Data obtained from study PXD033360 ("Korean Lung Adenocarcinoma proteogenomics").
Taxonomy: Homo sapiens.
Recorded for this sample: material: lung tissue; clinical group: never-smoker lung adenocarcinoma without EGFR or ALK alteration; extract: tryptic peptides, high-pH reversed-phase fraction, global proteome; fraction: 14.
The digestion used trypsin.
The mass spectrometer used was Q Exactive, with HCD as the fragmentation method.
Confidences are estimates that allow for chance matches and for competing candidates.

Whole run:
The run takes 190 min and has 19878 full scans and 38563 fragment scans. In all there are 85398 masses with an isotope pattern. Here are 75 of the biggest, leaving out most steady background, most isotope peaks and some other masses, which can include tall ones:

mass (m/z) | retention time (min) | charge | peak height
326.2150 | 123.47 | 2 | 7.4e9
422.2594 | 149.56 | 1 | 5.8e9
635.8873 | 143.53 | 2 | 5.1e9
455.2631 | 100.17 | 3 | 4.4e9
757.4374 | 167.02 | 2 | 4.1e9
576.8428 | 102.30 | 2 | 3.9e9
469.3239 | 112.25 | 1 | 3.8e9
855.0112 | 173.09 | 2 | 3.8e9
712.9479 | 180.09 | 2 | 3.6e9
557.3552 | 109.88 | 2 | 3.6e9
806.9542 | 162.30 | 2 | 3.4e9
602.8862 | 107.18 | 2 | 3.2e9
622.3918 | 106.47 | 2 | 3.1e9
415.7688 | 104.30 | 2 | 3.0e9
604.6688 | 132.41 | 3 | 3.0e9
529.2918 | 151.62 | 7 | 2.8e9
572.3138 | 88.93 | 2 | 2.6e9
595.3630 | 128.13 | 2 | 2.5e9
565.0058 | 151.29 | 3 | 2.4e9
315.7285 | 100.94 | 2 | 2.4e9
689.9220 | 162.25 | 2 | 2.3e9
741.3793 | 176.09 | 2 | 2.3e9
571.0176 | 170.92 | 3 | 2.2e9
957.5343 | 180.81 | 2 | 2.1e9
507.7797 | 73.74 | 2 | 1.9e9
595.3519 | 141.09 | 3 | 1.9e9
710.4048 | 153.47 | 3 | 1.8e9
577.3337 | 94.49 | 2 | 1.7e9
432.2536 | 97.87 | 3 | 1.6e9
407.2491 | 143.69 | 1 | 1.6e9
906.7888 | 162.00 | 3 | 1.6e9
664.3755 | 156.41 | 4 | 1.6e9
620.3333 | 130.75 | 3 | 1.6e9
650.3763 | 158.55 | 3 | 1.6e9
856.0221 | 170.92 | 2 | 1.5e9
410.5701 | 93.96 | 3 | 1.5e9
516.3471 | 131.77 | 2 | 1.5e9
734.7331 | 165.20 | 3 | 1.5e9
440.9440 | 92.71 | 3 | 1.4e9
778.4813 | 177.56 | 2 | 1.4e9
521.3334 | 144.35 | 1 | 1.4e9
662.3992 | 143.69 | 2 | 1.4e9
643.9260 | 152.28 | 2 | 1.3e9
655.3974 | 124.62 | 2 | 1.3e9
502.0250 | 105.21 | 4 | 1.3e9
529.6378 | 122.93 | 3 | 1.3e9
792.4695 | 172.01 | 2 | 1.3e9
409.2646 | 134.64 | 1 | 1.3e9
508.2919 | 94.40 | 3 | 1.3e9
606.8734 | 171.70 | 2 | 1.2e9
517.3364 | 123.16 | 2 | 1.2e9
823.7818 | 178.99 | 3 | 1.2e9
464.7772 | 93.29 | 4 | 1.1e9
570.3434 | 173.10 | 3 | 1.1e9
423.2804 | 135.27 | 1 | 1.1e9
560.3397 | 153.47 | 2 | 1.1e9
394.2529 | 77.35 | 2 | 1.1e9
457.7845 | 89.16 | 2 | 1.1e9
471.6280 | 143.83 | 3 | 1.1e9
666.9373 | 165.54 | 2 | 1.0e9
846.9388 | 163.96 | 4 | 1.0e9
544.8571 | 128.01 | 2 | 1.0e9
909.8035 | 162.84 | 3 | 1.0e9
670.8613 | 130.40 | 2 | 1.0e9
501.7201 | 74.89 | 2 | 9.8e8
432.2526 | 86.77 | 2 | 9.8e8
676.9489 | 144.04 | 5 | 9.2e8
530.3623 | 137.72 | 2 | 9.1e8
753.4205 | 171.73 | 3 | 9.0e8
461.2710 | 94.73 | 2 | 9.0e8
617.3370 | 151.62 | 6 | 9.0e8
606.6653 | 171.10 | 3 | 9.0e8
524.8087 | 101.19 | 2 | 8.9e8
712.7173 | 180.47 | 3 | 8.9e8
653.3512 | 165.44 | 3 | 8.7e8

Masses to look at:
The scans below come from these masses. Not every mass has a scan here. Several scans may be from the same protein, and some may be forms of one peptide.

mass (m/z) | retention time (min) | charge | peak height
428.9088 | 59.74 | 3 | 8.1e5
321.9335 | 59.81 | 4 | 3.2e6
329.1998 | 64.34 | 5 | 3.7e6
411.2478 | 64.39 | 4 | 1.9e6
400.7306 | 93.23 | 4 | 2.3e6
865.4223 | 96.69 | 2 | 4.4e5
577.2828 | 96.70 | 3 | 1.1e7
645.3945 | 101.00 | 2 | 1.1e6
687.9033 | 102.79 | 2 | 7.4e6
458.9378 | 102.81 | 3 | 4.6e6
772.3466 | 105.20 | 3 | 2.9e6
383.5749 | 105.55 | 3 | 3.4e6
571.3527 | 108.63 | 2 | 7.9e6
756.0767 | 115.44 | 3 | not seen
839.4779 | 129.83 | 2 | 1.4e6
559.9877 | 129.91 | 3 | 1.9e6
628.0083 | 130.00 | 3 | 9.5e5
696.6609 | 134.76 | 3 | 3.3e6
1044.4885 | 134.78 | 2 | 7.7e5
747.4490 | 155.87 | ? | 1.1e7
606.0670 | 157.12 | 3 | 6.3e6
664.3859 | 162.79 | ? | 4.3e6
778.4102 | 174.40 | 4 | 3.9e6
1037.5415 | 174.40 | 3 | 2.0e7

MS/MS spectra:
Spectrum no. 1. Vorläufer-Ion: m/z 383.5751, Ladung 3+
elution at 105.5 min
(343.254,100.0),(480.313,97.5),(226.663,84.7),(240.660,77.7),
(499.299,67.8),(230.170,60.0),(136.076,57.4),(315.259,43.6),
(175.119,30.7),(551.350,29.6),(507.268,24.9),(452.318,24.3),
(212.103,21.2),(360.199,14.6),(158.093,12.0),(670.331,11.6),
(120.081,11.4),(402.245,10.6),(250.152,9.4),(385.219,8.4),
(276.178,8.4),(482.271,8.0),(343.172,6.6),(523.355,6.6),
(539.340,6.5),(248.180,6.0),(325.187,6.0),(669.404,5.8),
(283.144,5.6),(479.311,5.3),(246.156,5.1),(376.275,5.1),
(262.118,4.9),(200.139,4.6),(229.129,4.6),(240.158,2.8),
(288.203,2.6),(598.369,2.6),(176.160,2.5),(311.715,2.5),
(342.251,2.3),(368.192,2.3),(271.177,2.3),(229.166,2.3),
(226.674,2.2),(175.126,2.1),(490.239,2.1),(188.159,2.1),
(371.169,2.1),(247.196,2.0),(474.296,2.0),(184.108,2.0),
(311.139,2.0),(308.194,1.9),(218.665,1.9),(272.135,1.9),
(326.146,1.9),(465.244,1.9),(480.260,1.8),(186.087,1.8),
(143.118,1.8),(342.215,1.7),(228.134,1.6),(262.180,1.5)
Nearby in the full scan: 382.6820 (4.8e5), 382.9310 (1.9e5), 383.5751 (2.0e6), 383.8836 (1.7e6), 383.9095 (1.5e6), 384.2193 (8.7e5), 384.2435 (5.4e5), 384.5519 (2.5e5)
Labelled peaks: 175.119 [y1 +R], 288.203 [y2 +L], 402.245 [y3 +N], 499.299 [y4 +P], 250.152 [y4(2+)], 598.369 [y5 +V], 669.404 [y6 +A], 343.254 [b1 +[TMT6plex]-L], 480.313 [b2 +H], 240.660 [b2(2+)], 551.350 [b3 +A], 276.178 [b3(2+)], 158.093 [y1-17], 271.177 [y2-17], 385.219 [y3-17], 482.271 [y4-17], 315.259 [a1], 452.318 [a2], 523.355 [a3], 184.108 [int(PN-28)], 200.139 [int(NL-28)], 212.103 [int(PN)], 228.134 [int(NL)], 325.187 [int(PNL)], 230.170 [tag ion]
ID: [TMT6plex]-LHAVPNLR
Probability correct: 99%
Close rivals: none in contention
Source protein: Tsukushi (TSKU, Q8WUA8)

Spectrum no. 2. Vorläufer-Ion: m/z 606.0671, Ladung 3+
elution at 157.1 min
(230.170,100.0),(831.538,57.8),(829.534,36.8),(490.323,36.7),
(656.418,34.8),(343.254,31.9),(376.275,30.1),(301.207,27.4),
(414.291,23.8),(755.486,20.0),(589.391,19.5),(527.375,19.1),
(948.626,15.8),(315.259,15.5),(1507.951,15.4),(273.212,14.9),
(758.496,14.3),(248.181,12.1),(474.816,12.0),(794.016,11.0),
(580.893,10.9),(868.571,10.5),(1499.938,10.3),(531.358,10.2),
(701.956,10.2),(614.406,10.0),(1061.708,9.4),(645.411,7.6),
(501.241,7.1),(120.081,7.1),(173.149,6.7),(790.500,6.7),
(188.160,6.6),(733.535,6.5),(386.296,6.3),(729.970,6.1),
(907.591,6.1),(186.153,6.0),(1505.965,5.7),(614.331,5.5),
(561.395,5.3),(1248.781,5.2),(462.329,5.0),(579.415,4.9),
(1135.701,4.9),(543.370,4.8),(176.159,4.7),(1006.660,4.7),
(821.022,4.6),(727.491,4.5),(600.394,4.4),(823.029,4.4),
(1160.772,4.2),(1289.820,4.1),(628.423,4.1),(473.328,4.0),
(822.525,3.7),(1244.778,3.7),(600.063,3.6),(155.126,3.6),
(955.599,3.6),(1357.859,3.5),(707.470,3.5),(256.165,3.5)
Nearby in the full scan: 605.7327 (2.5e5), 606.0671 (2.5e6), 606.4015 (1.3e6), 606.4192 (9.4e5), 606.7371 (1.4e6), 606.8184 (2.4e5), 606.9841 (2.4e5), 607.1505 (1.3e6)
Labelled peaks: 376.275 [y1 +K[TMT6plex]], 733.535 [y2 +K[TMT6plex]], 948.626 [y4 +SQ], 474.816 [y4(2+)], 1061.708 [y5 +L], 531.358 [y5(2+)], 1160.772 [y6 +V], 580.893 [y6(2+)], 1289.820 [y7 +E], 645.411 [y7(2+)], 701.956 [y8(2+) +L], 758.496 [y9(2+) +L], 301.207 [b1 +[TMT6plex]-A], 414.291 [b2 +L], 527.375 [b3 +L], 656.418 [b4 +E], 755.486 [b5 +V], 868.571 [b6 +L], 955.599 [b7 +S], 273.212 [a1], 386.296 [a2], 628.423 [a4], 727.491 [a5], 600.063 [p-18(3+)], 600.394 [p-17(3+)], 230.170 [tag ion]
ID: [TMT6plex]-ALLEVLSQK[TMT6plex]K[TMT6plex]
Probability correct: 99%
Close rivals: none in contention
Source protein: Filamin-A (FLNA, P21333)

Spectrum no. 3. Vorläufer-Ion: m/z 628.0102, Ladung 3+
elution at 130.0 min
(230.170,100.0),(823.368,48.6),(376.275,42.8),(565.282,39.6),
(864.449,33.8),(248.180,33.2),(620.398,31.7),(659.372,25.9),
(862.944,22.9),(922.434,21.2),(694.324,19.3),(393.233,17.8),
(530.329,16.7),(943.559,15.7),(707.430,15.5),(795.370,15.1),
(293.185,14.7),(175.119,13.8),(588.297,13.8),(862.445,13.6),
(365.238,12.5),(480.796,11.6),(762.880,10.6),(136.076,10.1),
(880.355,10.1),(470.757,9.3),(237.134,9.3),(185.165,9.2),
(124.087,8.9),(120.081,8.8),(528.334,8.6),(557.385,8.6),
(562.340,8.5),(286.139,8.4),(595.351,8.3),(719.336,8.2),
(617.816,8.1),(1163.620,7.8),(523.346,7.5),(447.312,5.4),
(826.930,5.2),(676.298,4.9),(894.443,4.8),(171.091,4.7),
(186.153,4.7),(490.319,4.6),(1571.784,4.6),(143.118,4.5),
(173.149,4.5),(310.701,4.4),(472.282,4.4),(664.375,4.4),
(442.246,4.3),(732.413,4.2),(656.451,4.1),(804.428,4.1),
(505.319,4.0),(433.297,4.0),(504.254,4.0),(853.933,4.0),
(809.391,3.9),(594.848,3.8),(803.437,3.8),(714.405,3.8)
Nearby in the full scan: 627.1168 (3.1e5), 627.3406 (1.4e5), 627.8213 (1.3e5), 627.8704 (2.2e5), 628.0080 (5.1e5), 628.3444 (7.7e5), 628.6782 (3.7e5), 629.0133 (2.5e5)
Labelled peaks: 376.275 [y1 +K[TMT6plex]], 523.346 [y2 +F], 620.398 [y3 +P], 310.701 [y3(2+)], 707.430 [y4 +S], 480.796 [y6(2+) +PR], 530.329 [y7(2+) +V], 594.848 [y8(2+) +E], 659.372 [y9(2+) +E], 393.233 [b1 +[TMT6plex]-Y], 565.282 [b3 +GD], 694.324 [b4 +E], 823.368 [b5 +E], 922.434 [b6 +V], 588.297 [b8(2+) +PR], 943.559 [y6-17], 472.282 [y6-17(2+)], 365.238 [a1], 795.370 [a5], 894.443 [a6], 120.081 [imm(F)], 136.076 [imm(Y)], 230.170 [tag ion]
ID: [TMT6plex]-YGDEEVPRSPFK[TMT6plex]
Probability correct: 99%
Close rivals: none in contention
Source protein: Filamin-A (FLNA, P21333)

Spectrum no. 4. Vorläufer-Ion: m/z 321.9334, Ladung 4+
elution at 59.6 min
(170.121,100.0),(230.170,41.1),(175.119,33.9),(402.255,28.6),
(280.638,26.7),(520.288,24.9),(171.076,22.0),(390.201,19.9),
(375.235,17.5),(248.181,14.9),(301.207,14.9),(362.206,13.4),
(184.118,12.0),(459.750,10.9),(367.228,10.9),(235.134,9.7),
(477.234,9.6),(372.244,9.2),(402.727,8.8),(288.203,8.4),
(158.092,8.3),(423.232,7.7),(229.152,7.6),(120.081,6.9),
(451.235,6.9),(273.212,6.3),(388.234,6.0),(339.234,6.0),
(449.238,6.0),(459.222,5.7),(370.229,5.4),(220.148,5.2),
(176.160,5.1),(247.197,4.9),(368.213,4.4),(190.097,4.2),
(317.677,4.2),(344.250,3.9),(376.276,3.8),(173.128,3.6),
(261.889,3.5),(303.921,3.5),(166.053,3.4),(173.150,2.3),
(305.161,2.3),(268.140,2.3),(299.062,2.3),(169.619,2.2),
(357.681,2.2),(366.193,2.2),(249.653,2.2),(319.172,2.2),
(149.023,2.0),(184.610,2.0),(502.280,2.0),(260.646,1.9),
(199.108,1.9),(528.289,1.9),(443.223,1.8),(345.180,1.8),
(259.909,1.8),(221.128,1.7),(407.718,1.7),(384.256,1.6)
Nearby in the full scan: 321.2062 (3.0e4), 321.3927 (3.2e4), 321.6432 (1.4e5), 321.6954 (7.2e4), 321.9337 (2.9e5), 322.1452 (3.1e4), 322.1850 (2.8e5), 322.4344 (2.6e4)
Labelled peaks: 175.119 [y1 +R], 423.232 [y3 +TF], 520.288 [y4 +P], 260.646 [y4(2+)], 402.727 [y6(2+) +QR], 459.750 [y7(2+) +N], 367.228 [b1 +[TMT6plex]-H], 184.118 [b1(2+)], 158.092 [y1-17], 305.161 [y2-17], 502.280 [y4-18], 451.235 [y7-17(2+)], 339.234 [a1], 317.677 [p-17(4+)], 120.081 [imm(F)], 230.170 [tag ion]
ID: [TMT6plex]-HNQRPTFR
Probability correct: 98%
Close rivals: none in contention
Source protein: Filamin-A (FLNA, P21333)

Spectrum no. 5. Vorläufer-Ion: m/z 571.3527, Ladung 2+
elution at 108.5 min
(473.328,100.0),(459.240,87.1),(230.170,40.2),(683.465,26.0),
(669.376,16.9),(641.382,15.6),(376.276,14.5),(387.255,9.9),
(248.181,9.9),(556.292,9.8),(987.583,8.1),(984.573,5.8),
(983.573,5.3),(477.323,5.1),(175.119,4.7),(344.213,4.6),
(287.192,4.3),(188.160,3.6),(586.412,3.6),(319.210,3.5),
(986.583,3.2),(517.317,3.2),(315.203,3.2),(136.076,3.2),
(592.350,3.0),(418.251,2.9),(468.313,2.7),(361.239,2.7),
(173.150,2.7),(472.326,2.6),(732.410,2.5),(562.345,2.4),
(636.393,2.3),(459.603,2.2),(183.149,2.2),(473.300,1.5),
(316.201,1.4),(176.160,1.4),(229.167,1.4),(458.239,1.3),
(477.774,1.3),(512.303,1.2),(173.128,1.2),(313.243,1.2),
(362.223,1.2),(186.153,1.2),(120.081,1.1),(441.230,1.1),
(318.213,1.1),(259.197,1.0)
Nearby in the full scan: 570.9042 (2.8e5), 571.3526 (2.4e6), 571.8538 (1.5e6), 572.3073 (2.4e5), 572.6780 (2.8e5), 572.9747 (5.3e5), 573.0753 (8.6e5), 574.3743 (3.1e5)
Labelled peaks: 376.276 [y1 +K[TMT6plex]], 473.328 [y2 +P], 586.412 [y3 +I], 683.465 [y4 +P], 287.192 [b1 +[TMT6plex]-G], 344.213 [b2 +G], 459.240 [b3 +D], 556.292 [b4 +P], 669.376 [b5 +I], 441.230 [b3-18], 259.197 [a1], 641.382 [a5], 562.345 [p-18(2+)], 230.170 [tag ion]
ID: [TMT6plex]-GGDPIPK[TMT6plex]
Probability correct: 99%
Close rivals: none in contention
Source protein: Filamin-A (FLNA, P21333) (or a close relative)

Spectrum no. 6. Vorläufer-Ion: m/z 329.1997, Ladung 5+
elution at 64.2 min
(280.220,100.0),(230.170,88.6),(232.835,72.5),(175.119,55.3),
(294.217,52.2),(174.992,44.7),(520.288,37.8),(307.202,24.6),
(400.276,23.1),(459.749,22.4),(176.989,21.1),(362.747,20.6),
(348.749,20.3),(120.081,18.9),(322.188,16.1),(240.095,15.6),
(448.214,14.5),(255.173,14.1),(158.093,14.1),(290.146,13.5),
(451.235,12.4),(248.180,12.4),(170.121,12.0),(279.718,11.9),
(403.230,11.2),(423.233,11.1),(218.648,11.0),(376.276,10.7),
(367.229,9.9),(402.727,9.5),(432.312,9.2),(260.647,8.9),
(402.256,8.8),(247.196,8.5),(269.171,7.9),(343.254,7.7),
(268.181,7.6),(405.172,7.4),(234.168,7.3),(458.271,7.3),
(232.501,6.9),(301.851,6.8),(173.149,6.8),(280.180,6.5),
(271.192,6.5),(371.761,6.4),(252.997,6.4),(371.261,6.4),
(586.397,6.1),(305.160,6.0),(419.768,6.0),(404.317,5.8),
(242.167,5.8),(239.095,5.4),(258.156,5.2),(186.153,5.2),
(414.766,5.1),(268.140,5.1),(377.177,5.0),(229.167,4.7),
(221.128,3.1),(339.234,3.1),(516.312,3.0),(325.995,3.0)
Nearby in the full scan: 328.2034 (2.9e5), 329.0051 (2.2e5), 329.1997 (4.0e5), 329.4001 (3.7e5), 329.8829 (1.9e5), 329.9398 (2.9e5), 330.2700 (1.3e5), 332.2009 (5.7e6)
Compared with scan 4, this peptide measures about 357.26 Da heavier. Recurring here: scan 4's y1, y3, y4, y4(2+), y6(2+) and y7(2+). Moved by the same mass, divided by the ion's charge: that scan's b1(2+) to 362.747 (b2(2+) here).
Labelled peaks: 175.119 [y1 +R], 322.188 [y2 +F], 423.233 [y3 +T], 520.288 [y4 +P], 260.647 [y4(2+)], 402.727 [y6(2+) +QR], 459.749 [y7(2+) +N], 294.217 [b1(2+) +[TMT6plex]-K[TMT6plex]], 362.747 [b2(2+) +H], 242.167 [b2(3+)], 419.768 [b3(2+) +N], 280.180 [b3(3+)], 158.093 [y1-17], 305.160 [y2-17], 451.235 [y7-17(2+)], 120.081 [imm(F)], 230.170 [tag ion]
ID: [TMT6plex]-K[TMT6plex]HNQRPTFR
Probability correct: 99%
Close rivals: none in contention
Source protein: Filamin-A (FLNA, P21333)

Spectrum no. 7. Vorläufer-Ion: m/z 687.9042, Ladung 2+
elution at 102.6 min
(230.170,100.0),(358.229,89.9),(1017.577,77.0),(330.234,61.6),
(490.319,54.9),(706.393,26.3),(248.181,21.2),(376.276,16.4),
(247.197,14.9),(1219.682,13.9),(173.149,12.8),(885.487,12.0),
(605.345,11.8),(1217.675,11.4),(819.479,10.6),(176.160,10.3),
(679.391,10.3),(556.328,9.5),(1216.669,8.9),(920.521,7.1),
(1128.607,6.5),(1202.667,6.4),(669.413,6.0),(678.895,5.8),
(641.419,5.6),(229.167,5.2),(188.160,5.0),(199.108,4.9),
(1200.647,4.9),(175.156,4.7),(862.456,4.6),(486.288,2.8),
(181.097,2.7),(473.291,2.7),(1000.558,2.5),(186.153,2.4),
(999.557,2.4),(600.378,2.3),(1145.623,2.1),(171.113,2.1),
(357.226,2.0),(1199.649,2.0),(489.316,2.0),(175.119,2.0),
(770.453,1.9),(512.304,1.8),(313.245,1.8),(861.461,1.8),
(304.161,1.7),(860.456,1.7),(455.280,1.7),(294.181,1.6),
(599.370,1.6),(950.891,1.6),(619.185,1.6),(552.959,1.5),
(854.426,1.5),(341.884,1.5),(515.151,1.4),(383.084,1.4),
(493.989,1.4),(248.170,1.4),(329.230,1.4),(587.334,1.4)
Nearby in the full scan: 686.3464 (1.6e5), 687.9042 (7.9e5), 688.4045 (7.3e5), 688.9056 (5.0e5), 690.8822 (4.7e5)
Labelled peaks: 376.276 [y1 +K[TMT6plex]], 490.319 [y2 +N], 605.345 [y3 +D], 706.393 [y4 +T], 819.479 [y5 +I], 920.521 [y6 +T], 1017.577 [y7 +P], 358.229 [b1 +[TMT6plex]-Q], 455.280 [b2 +P], 556.328 [b3 +T], 669.413 [b4 +I], 885.487 [b6 +TD], 473.291 [y2-17], 587.334 [y3-18], 1000.558 [y7-17], 330.234 [a1], 641.419 [a4], 678.895 [p-18(2+)], 679.391 [p-17(2+)], 171.113 [int(PT-28)], 181.097 [int(PT-18)], 199.108 [int(PT)], 230.170 [tag ion]
ID: [TMT6plex]-QPTITDNK[TMT6plex]
Probability correct: 99%
Close rivals: none in contention
Source protein: Filamin-A (FLNA, P21333)

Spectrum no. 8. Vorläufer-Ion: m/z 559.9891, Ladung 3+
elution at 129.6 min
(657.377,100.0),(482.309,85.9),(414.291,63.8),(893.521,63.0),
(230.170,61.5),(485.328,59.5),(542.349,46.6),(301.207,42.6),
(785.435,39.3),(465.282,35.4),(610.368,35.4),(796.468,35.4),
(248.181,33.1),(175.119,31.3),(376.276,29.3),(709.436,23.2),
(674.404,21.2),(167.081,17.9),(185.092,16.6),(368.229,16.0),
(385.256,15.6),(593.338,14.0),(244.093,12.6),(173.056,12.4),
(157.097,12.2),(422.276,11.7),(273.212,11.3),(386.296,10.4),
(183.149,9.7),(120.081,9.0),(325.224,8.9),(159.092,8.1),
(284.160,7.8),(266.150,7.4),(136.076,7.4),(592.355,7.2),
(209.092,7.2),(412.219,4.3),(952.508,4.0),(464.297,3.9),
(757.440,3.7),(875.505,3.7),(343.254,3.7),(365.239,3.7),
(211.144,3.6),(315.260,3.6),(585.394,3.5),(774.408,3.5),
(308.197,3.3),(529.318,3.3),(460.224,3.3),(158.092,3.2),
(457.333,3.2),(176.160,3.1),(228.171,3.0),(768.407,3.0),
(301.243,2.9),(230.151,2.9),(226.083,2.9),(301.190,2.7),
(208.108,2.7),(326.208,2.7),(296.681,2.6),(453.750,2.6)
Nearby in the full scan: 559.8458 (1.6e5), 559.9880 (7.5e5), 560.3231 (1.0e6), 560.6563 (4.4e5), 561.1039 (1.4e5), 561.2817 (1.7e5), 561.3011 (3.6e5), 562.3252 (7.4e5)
Labelled peaks: 175.119 [y1 +R], 385.256 [y3 +PL], 482.309 [y4 +P], 610.368 [y5 +Q], 709.436 [y6 +V], 796.468 [y7 +S], 893.521 [y8 +P], 301.207 [b1 +[TMT6plex]-A], 414.291 [b2 +L], 485.328 [b3 +A], 542.349 [b4 +G], 657.377 [b5 +D], 785.435 [b6 +Q], 158.092 [y1-17], 368.229 [y3-17], 464.297 [y4-18], 465.282 [y4-17], 593.338 [y5-17], 875.505 [y8-18], 768.407 [b6-17], 273.212 [a1], 386.296 [a2], 457.333 [a3], 757.440 [a6], 157.097 [int(PS-28)], 167.081 [int(PS-18)], 173.056 [int(GD)], 183.149 [int(PL-28)], 185.092 [int(PS)], 211.144 [int(PL)], 244.093 [int(DQ)], 266.150 [int(PSV-18)], 284.160 [int(PSV)], 308.197 [int(PPL)], 412.219 [int(QPSV)], 230.170 [tag ion]
ID: [TMT6plex]-ALAGDQPSVQPPLR
Probability correct: 99%
Close rivals: none in contention
Source protein: Filamin-A (FLNA, P21333)

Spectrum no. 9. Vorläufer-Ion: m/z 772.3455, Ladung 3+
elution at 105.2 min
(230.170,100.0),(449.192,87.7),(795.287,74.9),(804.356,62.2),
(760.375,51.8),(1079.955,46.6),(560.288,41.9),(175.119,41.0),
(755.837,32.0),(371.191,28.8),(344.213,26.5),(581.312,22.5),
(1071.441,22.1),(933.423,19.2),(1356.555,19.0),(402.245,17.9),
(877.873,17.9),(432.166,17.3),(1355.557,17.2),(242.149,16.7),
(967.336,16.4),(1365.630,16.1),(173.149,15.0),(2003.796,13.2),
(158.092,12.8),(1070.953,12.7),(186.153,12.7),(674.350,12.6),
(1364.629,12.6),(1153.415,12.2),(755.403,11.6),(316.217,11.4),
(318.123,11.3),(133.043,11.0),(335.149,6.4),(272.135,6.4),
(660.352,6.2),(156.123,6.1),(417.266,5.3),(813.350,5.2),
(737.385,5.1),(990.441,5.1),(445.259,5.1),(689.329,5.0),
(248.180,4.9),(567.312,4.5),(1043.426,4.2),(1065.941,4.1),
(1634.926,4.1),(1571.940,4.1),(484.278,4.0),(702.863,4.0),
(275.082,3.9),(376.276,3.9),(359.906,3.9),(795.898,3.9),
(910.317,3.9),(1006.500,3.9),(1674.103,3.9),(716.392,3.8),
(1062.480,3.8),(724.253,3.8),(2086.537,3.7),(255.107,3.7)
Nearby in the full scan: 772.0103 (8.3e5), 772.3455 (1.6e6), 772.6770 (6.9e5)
Labelled peaks: 175.119 [y1 +R], 335.149 [y2 +C[Carbamidomethyl]], 449.192 [y3 +N], 724.253 [y5 +C[Carbamidomethyl]D], 795.287 [y6 +A], 910.317 [y7 +D], 967.336 [y8 +G], 1153.415 [y9 +W], 755.837 [y10(2+) +K[TMT6plex]], 813.350 [y11(2+) +D], 877.873 [y12(2+) +E], 344.213 [b1 +[TMT6plex]-N], 445.259 [b2 +T], 560.288 [b3 +D], 689.329 [b4 +E], 804.356 [b5 +D], 581.312 [b6(2+) +K[TMT6plex]], 674.350 [b7(2+) +W], 702.863 [b8(2+) +G], 760.375 [b9(2+) +D], 795.898 [b10(2+) +A], 933.423 [b12(2+) +C[Carbamidomethyl]D], 990.441 [b13(2+) +N], 158.092 [y1-17], 318.123 [y2-17], 432.166 [y3-17], 316.217 [a1], 417.266 [a2], 275.082 [int(NC[Carbamidomethyl])], 716.392 [int(DK[TMT6plex]WG)], 133.043 [imm(C(cam))], 230.170 [tag ion]
ID: [TMT6plex]-NTDEDK[TMT6plex]WGDAC[Carbamidomethyl]DNC[Carbamidomethyl]R at M+1
Probability correct: 99%
Close rivals: none in contention
Source protein: Cartilage oligomeric matrix protein (COMP, P49747)

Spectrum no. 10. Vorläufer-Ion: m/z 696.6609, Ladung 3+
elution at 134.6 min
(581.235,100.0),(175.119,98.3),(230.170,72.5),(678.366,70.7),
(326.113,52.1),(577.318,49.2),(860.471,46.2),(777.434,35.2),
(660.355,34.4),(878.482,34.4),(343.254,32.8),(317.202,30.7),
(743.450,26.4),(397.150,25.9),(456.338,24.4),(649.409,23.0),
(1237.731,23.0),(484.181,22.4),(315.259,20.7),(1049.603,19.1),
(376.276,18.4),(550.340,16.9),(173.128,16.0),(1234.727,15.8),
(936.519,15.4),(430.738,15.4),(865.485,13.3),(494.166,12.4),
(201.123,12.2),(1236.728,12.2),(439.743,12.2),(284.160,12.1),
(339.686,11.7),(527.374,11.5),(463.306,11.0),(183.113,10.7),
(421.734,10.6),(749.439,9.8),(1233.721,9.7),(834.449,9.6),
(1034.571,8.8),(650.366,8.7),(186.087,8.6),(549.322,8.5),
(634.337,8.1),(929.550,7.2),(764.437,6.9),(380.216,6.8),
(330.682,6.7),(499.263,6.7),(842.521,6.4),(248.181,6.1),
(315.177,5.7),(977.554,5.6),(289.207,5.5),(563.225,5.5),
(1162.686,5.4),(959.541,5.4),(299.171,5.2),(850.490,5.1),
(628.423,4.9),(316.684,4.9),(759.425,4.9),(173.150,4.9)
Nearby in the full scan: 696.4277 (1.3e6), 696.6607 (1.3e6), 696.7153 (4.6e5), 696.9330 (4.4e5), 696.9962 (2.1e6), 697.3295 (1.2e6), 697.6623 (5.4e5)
Labelled peaks: 175.119 [y1 +R], 326.113 [y2 +C[Trioxidation]], 397.150 [y3 +A], 484.181 [y4 +S], 581.235 [y5 +P], 317.202 [b1 +[TMT6plex]-S], 577.318 [b3 +PY], 678.366 [b4 +T], 777.434 [b5 +V], 878.482 [b6 +T], 977.554 [b7 +V], 1034.571 [b8 +G], 563.225 [y5-18], 660.355 [b4-18], 759.425 [b5-18], 860.471 [b6-18], 959.541 [b7-18], 289.207 [a1], 549.322 [a3], 749.439 [a5], 850.490 [a6], 173.128 [int(TV-28)], 183.113 [int(TV-18)], 186.087 [int(GQ)], 201.123 [int(TV)], 230.170 [tag ion]
ID: [TMT6plex]-SPYTVTVGQAC[Carbamidomethyl]NPSAC[Trioxidation]R
Probability correct: 90%
Close rivals: none in contention
Source protein: Filamin-A (FLNA, P21333)

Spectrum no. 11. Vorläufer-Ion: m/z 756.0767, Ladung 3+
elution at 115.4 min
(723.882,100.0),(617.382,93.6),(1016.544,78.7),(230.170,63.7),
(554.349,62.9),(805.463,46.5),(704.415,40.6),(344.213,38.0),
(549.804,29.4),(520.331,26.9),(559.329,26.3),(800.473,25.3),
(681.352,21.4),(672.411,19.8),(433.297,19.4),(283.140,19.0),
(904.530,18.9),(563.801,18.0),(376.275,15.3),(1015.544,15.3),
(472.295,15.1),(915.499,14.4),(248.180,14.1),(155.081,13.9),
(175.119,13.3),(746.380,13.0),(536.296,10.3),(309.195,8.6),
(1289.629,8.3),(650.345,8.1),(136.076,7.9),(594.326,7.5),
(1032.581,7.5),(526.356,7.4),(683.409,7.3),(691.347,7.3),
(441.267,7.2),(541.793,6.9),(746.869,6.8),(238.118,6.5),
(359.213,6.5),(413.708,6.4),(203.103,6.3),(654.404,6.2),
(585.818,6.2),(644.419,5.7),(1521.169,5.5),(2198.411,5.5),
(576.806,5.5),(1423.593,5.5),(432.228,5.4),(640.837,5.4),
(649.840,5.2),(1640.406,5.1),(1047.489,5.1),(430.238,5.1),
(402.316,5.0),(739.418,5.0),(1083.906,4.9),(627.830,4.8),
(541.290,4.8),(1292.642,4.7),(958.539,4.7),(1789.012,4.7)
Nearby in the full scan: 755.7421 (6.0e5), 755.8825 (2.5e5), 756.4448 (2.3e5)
Labelled peaks: 376.275 [y1 +K[TMT6plex]], 433.297 [y2 +G], 520.331 [y3 +S], 617.382 [y4 +P], 309.195 [y4(2+)], 704.415 [y5 +S], 805.463 [y6 +T], 904.530 [y7 +V], 1032.581 [y8 +Q], 359.213 [b1 +[TMT6plex]-E], 472.295 [b2 +I], 559.329 [b3 +S], 672.411 [b4 +I], 800.473 [b5 +Q], 915.499 [b6 +D], 594.326 [y10-17(2+)], 654.404 [b4-18], 644.419 [a4], 230.170 [tag ion]
ID: [TMT6plex]-EISIQDM[Oxidation]TAQVTSPSGK[TMT6plex]
Probability correct: 90%
Close rivals: none in contention
Source protein: Filamin-A (FLNA, P21333)

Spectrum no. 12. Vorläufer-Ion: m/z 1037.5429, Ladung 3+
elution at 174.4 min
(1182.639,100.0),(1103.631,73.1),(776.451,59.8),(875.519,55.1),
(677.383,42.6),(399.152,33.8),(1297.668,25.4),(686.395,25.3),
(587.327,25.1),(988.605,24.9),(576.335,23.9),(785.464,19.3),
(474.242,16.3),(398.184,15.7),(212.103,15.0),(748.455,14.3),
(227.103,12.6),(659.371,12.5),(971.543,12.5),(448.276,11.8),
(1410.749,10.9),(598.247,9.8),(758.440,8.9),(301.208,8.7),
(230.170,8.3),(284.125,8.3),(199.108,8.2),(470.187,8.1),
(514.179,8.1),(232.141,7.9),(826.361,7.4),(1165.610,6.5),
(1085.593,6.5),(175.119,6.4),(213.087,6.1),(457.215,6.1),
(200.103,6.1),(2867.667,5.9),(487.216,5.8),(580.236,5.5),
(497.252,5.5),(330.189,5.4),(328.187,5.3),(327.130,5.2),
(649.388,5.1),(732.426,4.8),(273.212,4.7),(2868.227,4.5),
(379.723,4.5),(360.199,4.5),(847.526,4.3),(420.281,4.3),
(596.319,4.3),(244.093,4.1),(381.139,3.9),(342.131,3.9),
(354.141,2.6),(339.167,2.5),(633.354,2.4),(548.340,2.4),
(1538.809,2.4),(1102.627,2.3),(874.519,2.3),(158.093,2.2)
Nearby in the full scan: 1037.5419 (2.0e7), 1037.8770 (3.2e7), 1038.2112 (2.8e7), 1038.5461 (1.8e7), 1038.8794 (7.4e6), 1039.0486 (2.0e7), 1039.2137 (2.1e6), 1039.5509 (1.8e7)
Labelled peaks: 175.119 [y1 +R], 232.141 [y2 +G], 360.199 [y3 +Q], 474.242 [y4 +N], 587.327 [y5 +L], 686.395 [y6 +V], 785.464 [y7 +V], 971.543 [y8 +W], 1085.593 [y9 +N], 1182.639 [y10 +P], 1297.668 [y11 +D], 1410.749 [y12 +I], 1538.809 [y13 +Q], 301.208 [b1 +[TMT6plex]-A], 448.276 [b2 +F], 576.335 [b3 +Q], 677.383 [b4 +T], 776.451 [b5 +V], 875.519 [b6 +V], 988.605 [b7 +L], 1103.631 [b8 +D], 158.093 [y1-17], 457.215 [y4-17], 1165.610 [y10-17], 659.371 [b4-18], 758.440 [b5-18], 273.212 [a1], 420.281 [a2], 548.340 [a3], 649.388 [a4], 748.455 [a5], 847.526 [a6], 199.108 [int(PE-28)], 200.103 [int(AQ)], 212.103 [int(PN)], 213.087 [int(DP)], 227.103 [int(PE)], 244.093 [int(GDA)], 284.125 [int(PEG)], 327.130 [int(DPN)], 328.187 [int(VLD)], 342.131 [int(DPE)], 398.184 [int(PNW)], 399.152 [int(DPEG)], 470.187 [int(PEGDA)], 497.252 [int(PNWV)], 596.319 [int(PNWVV)], 598.247 [int(PEGDAQ)], 230.170 [tag ion]
ID: [TMT6plex]-AFQTVVLDPEGDAQIDPNWVVLNQGR
Probability correct: 99%
Close rivals: none in contention
Source protein: Cartilage oligomeric matrix protein (COMP, P49747)

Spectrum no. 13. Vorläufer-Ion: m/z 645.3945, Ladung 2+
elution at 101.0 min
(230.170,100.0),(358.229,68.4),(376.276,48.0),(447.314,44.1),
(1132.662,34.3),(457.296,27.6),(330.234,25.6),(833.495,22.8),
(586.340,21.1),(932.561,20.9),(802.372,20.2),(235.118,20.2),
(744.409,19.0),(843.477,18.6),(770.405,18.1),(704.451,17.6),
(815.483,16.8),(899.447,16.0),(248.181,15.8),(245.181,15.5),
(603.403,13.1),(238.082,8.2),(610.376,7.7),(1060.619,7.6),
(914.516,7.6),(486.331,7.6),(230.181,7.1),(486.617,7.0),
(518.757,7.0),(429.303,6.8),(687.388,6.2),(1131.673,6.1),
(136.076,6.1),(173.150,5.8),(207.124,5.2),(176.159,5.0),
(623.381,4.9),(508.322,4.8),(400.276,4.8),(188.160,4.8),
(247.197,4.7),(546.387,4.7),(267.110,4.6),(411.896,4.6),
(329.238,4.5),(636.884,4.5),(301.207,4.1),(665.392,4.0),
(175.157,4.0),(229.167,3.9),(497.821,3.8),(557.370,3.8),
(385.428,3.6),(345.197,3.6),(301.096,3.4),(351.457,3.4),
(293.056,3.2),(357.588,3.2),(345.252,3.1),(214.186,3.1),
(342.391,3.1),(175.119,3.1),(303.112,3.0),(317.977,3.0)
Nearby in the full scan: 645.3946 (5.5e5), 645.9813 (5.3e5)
Labelled peaks: 376.276 [y1 +K[TMT6plex]], 447.314 [y2 +A], 546.387 [y3 +V], 603.403 [y4 +G], 704.451 [y5 +T], 833.495 [y6 +E], 932.561 [y7 +V], 358.229 [b1 +[TMT6plex]-Q], 457.296 [b2 +V], 586.340 [b3 +E], 687.388 [b4 +T], 744.409 [b5 +G], 843.477 [b6 +V], 914.516 [b7 +A], 815.483 [y6-18], 330.234 [a1], 429.303 [a2], 636.884 [p-17(2+)], 230.170 [tag ion]
ID: [TMT6plex]-QVETGVAK[TMT6plex]
Probability correct: 99%
Close rivals: none in contention
Source protein: Bone morphogenetic protein receptor type-2 (BMPR2, Q13873)

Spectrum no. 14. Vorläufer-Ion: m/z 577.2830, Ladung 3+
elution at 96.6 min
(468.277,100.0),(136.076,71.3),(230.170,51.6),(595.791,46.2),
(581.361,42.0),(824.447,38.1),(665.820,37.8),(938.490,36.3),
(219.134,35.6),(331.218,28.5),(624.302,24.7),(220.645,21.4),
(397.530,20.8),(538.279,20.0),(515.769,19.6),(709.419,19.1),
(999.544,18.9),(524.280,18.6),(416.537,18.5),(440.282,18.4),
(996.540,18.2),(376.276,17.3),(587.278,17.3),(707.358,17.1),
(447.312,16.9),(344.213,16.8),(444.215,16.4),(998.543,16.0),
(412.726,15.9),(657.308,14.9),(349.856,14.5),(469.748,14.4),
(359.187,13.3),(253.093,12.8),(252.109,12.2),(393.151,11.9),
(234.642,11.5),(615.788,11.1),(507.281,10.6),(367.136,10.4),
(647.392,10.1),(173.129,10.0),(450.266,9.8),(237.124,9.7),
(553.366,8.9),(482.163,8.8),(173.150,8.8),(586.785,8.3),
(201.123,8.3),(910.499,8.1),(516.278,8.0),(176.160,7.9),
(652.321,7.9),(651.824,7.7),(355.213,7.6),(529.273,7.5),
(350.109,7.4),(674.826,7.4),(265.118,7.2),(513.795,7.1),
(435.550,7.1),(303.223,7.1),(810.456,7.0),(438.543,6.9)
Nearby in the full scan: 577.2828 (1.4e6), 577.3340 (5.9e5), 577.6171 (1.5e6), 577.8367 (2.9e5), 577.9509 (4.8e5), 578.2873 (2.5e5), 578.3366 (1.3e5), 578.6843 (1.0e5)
Labelled peaks: 219.134 [y2 +TV], 331.218 [b1 +[TMT6plex]-T], 468.277 [b2 +H], 234.642 [b2(2+)], 581.361 [b3 +I], 709.419 [b4 +Q], 355.213 [b4(2+)], 824.447 [b5 +D], 412.726 [b5(2+)], 938.490 [b6 +N], 469.748 [b6(2+)], 538.279 [b7(2+) +H], 595.791 [b8(2+) +D], 624.302 [b9(2+) +G], 674.826 [b10(2+) +T], 201.123 [y2-18], 450.266 [b2-18], 529.273 [b7-18(2+)], 586.785 [b8-18(2+)], 587.278 [b8-17(2+)], 615.788 [b9-17(2+)], 665.820 [b10-18(2+)], 303.223 [a1], 440.282 [a2], 553.366 [a3], 910.499 [a6], 237.124 [int(TY-28)], 252.109 [int(NH)], 253.093 [int(HD)], 265.118 [int(TY)], 367.136 [int(DNH)], 482.163 [int(DNHD)], 136.076 [imm(Y)], 230.170 [tag ion]
ID: [TMT6plex]-THIQDNHDGTYTV
Probability correct: 99%
Close rivals: none in contention
Source protein: Filamin-A (FLNA, P21333)

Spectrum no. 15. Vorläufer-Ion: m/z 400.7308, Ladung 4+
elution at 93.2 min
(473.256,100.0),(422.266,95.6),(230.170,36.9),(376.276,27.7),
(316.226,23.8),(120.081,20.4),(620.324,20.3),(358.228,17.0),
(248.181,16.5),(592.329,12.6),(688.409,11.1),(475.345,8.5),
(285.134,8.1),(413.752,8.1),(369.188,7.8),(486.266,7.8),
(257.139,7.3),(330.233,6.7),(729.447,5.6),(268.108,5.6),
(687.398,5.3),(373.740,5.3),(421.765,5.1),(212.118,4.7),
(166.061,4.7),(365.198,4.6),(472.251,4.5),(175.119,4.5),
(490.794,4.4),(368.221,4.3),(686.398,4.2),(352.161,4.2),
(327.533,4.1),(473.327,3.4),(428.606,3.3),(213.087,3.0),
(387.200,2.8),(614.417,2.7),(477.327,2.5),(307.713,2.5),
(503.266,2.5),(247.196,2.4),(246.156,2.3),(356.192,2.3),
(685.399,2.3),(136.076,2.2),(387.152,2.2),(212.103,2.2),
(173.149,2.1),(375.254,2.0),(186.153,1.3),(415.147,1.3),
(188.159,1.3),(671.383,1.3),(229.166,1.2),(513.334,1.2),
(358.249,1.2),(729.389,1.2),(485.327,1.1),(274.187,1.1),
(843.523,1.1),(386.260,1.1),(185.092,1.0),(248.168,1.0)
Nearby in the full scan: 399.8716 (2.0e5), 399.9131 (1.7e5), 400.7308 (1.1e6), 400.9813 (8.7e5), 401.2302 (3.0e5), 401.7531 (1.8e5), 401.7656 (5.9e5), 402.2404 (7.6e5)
Labelled peaks: 376.276 [y1 +K[TMT6plex]], 475.345 [y2 +V], 316.226 [y3(2+) +R], 373.740 [y4(2+) +D], 843.523 [y5 +P], 422.266 [y5(2+)], 490.794 [y6(2+) +H], 327.533 [y6(3+)], 358.228 [b1 +[TMT6plex]-Q], 473.256 [b2 +D], 620.324 [b3 +F], 614.417 [y3-17], 307.713 [y3-17(2+)], 729.447 [y4-17], 413.752 [y5-17(2+)], 330.233 [a1], 592.329 [a3], 185.092 [int(PD-28)], 213.087 [int(PD)], 257.139 [int(FH-28)], 285.134 [int(FH)], 369.188 [int(PDR)], 120.081 [imm(F)], 230.170 [tag ion]
ID: [TMT6plex]-QDFHPDRVK[TMT6plex]
Probability correct: 99%
Close rivals: none in contention
Source protein: Filamin-A (FLNA, P21333)

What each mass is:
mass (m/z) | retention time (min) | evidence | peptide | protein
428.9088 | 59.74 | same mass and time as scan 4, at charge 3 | [TMT6plex]-HNQRPTFR | FLNA
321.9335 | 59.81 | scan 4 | [TMT6plex]-HNQRPTFR | FLNA
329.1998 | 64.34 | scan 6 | [TMT6plex]-K[TMT6plex]HNQRPTFR | FLNA
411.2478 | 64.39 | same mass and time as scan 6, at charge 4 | [TMT6plex]-K[TMT6plex]HNQRPTFR | FLNA
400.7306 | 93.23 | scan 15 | [TMT6plex]-QDFHPDRVK[TMT6plex] | FLNA
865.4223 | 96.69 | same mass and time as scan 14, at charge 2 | [TMT6plex]-THIQDNHDGTYTV | FLNA
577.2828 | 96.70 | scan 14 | [TMT6plex]-THIQDNHDGTYTV | FLNA
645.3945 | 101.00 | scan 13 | [TMT6plex]-QVETGVAK[TMT6plex] | BMPR2
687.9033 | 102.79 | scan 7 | [TMT6plex]-QPTITDNK[TMT6plex] | FLNA
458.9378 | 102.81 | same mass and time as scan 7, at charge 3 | [TMT6plex]-QPTITDNK[TMT6plex] | FLNA
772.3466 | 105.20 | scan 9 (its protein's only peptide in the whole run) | [TMT6plex]-NTDEDK[TMT6plex]WGDAC[Carbamidomethyl]DNC[Carbamidomethyl]R at M+1 | COMP (rests on one peptide)
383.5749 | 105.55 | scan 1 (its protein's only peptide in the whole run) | [TMT6plex]-LHAVPNLR | TSKU (rests on one peptide)
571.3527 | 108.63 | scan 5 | [TMT6plex]-GGDPIPK[TMT6plex] | FLNA (or a close relative)
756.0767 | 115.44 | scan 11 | [TMT6plex]-EISIQDM[Oxidation]TAQVTSPSGK[TMT6plex] | FLNA
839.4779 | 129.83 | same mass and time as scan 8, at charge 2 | [TMT6plex]-ALAGDQPSVQPPLR | FLNA
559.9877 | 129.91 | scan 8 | [TMT6plex]-ALAGDQPSVQPPLR | FLNA
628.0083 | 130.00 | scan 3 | [TMT6plex]-YGDEEVPRSPFK[TMT6plex] | FLNA
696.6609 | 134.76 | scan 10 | [TMT6plex]-SPYTVTVGQAC[Carbamidomethyl]NPSAC[Trioxidation]R | FLNA
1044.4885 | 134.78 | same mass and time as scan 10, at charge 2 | [TMT6plex]-SPYTVTVGQAC[Carbamidomethyl]NPSAC[Trioxidation]R | FLNA
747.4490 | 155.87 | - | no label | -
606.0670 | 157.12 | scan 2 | [TMT6plex]-ALLEVLSQK[TMT6plex]K[TMT6plex] | FLNA
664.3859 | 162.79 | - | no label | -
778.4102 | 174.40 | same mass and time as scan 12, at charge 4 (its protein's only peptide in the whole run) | [TMT6plex]-AFQTVVLDPEGDAQIDPNWVVLNQGR | COMP (rests on one peptide)
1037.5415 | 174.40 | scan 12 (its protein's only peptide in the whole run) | [TMT6plex]-AFQTVVLDPEGDAQIDPNWVVLNQGR | COMP (rests on one peptide)

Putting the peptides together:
- Scans 2, 3, 4, 5, 6, 7, 8, 10, 11, 14 and 15: 11 peptides of Filamin-A (FLNA, P21333). These scans cover residues 79-88, 92-100, 468-484, 668-676, 952-958, 1525-1536, 1594-1606, 1740-1753, 1817-1824 and 2168-2184 of its 2647 residues. 1 of the peptides could also come from a close relative.
- Scans 9 and 12: 2 peptides of Cartilage oligomeric matrix protein (COMP, P49747). These scans cover residues 338-352 and 533-558 of its 757 residues.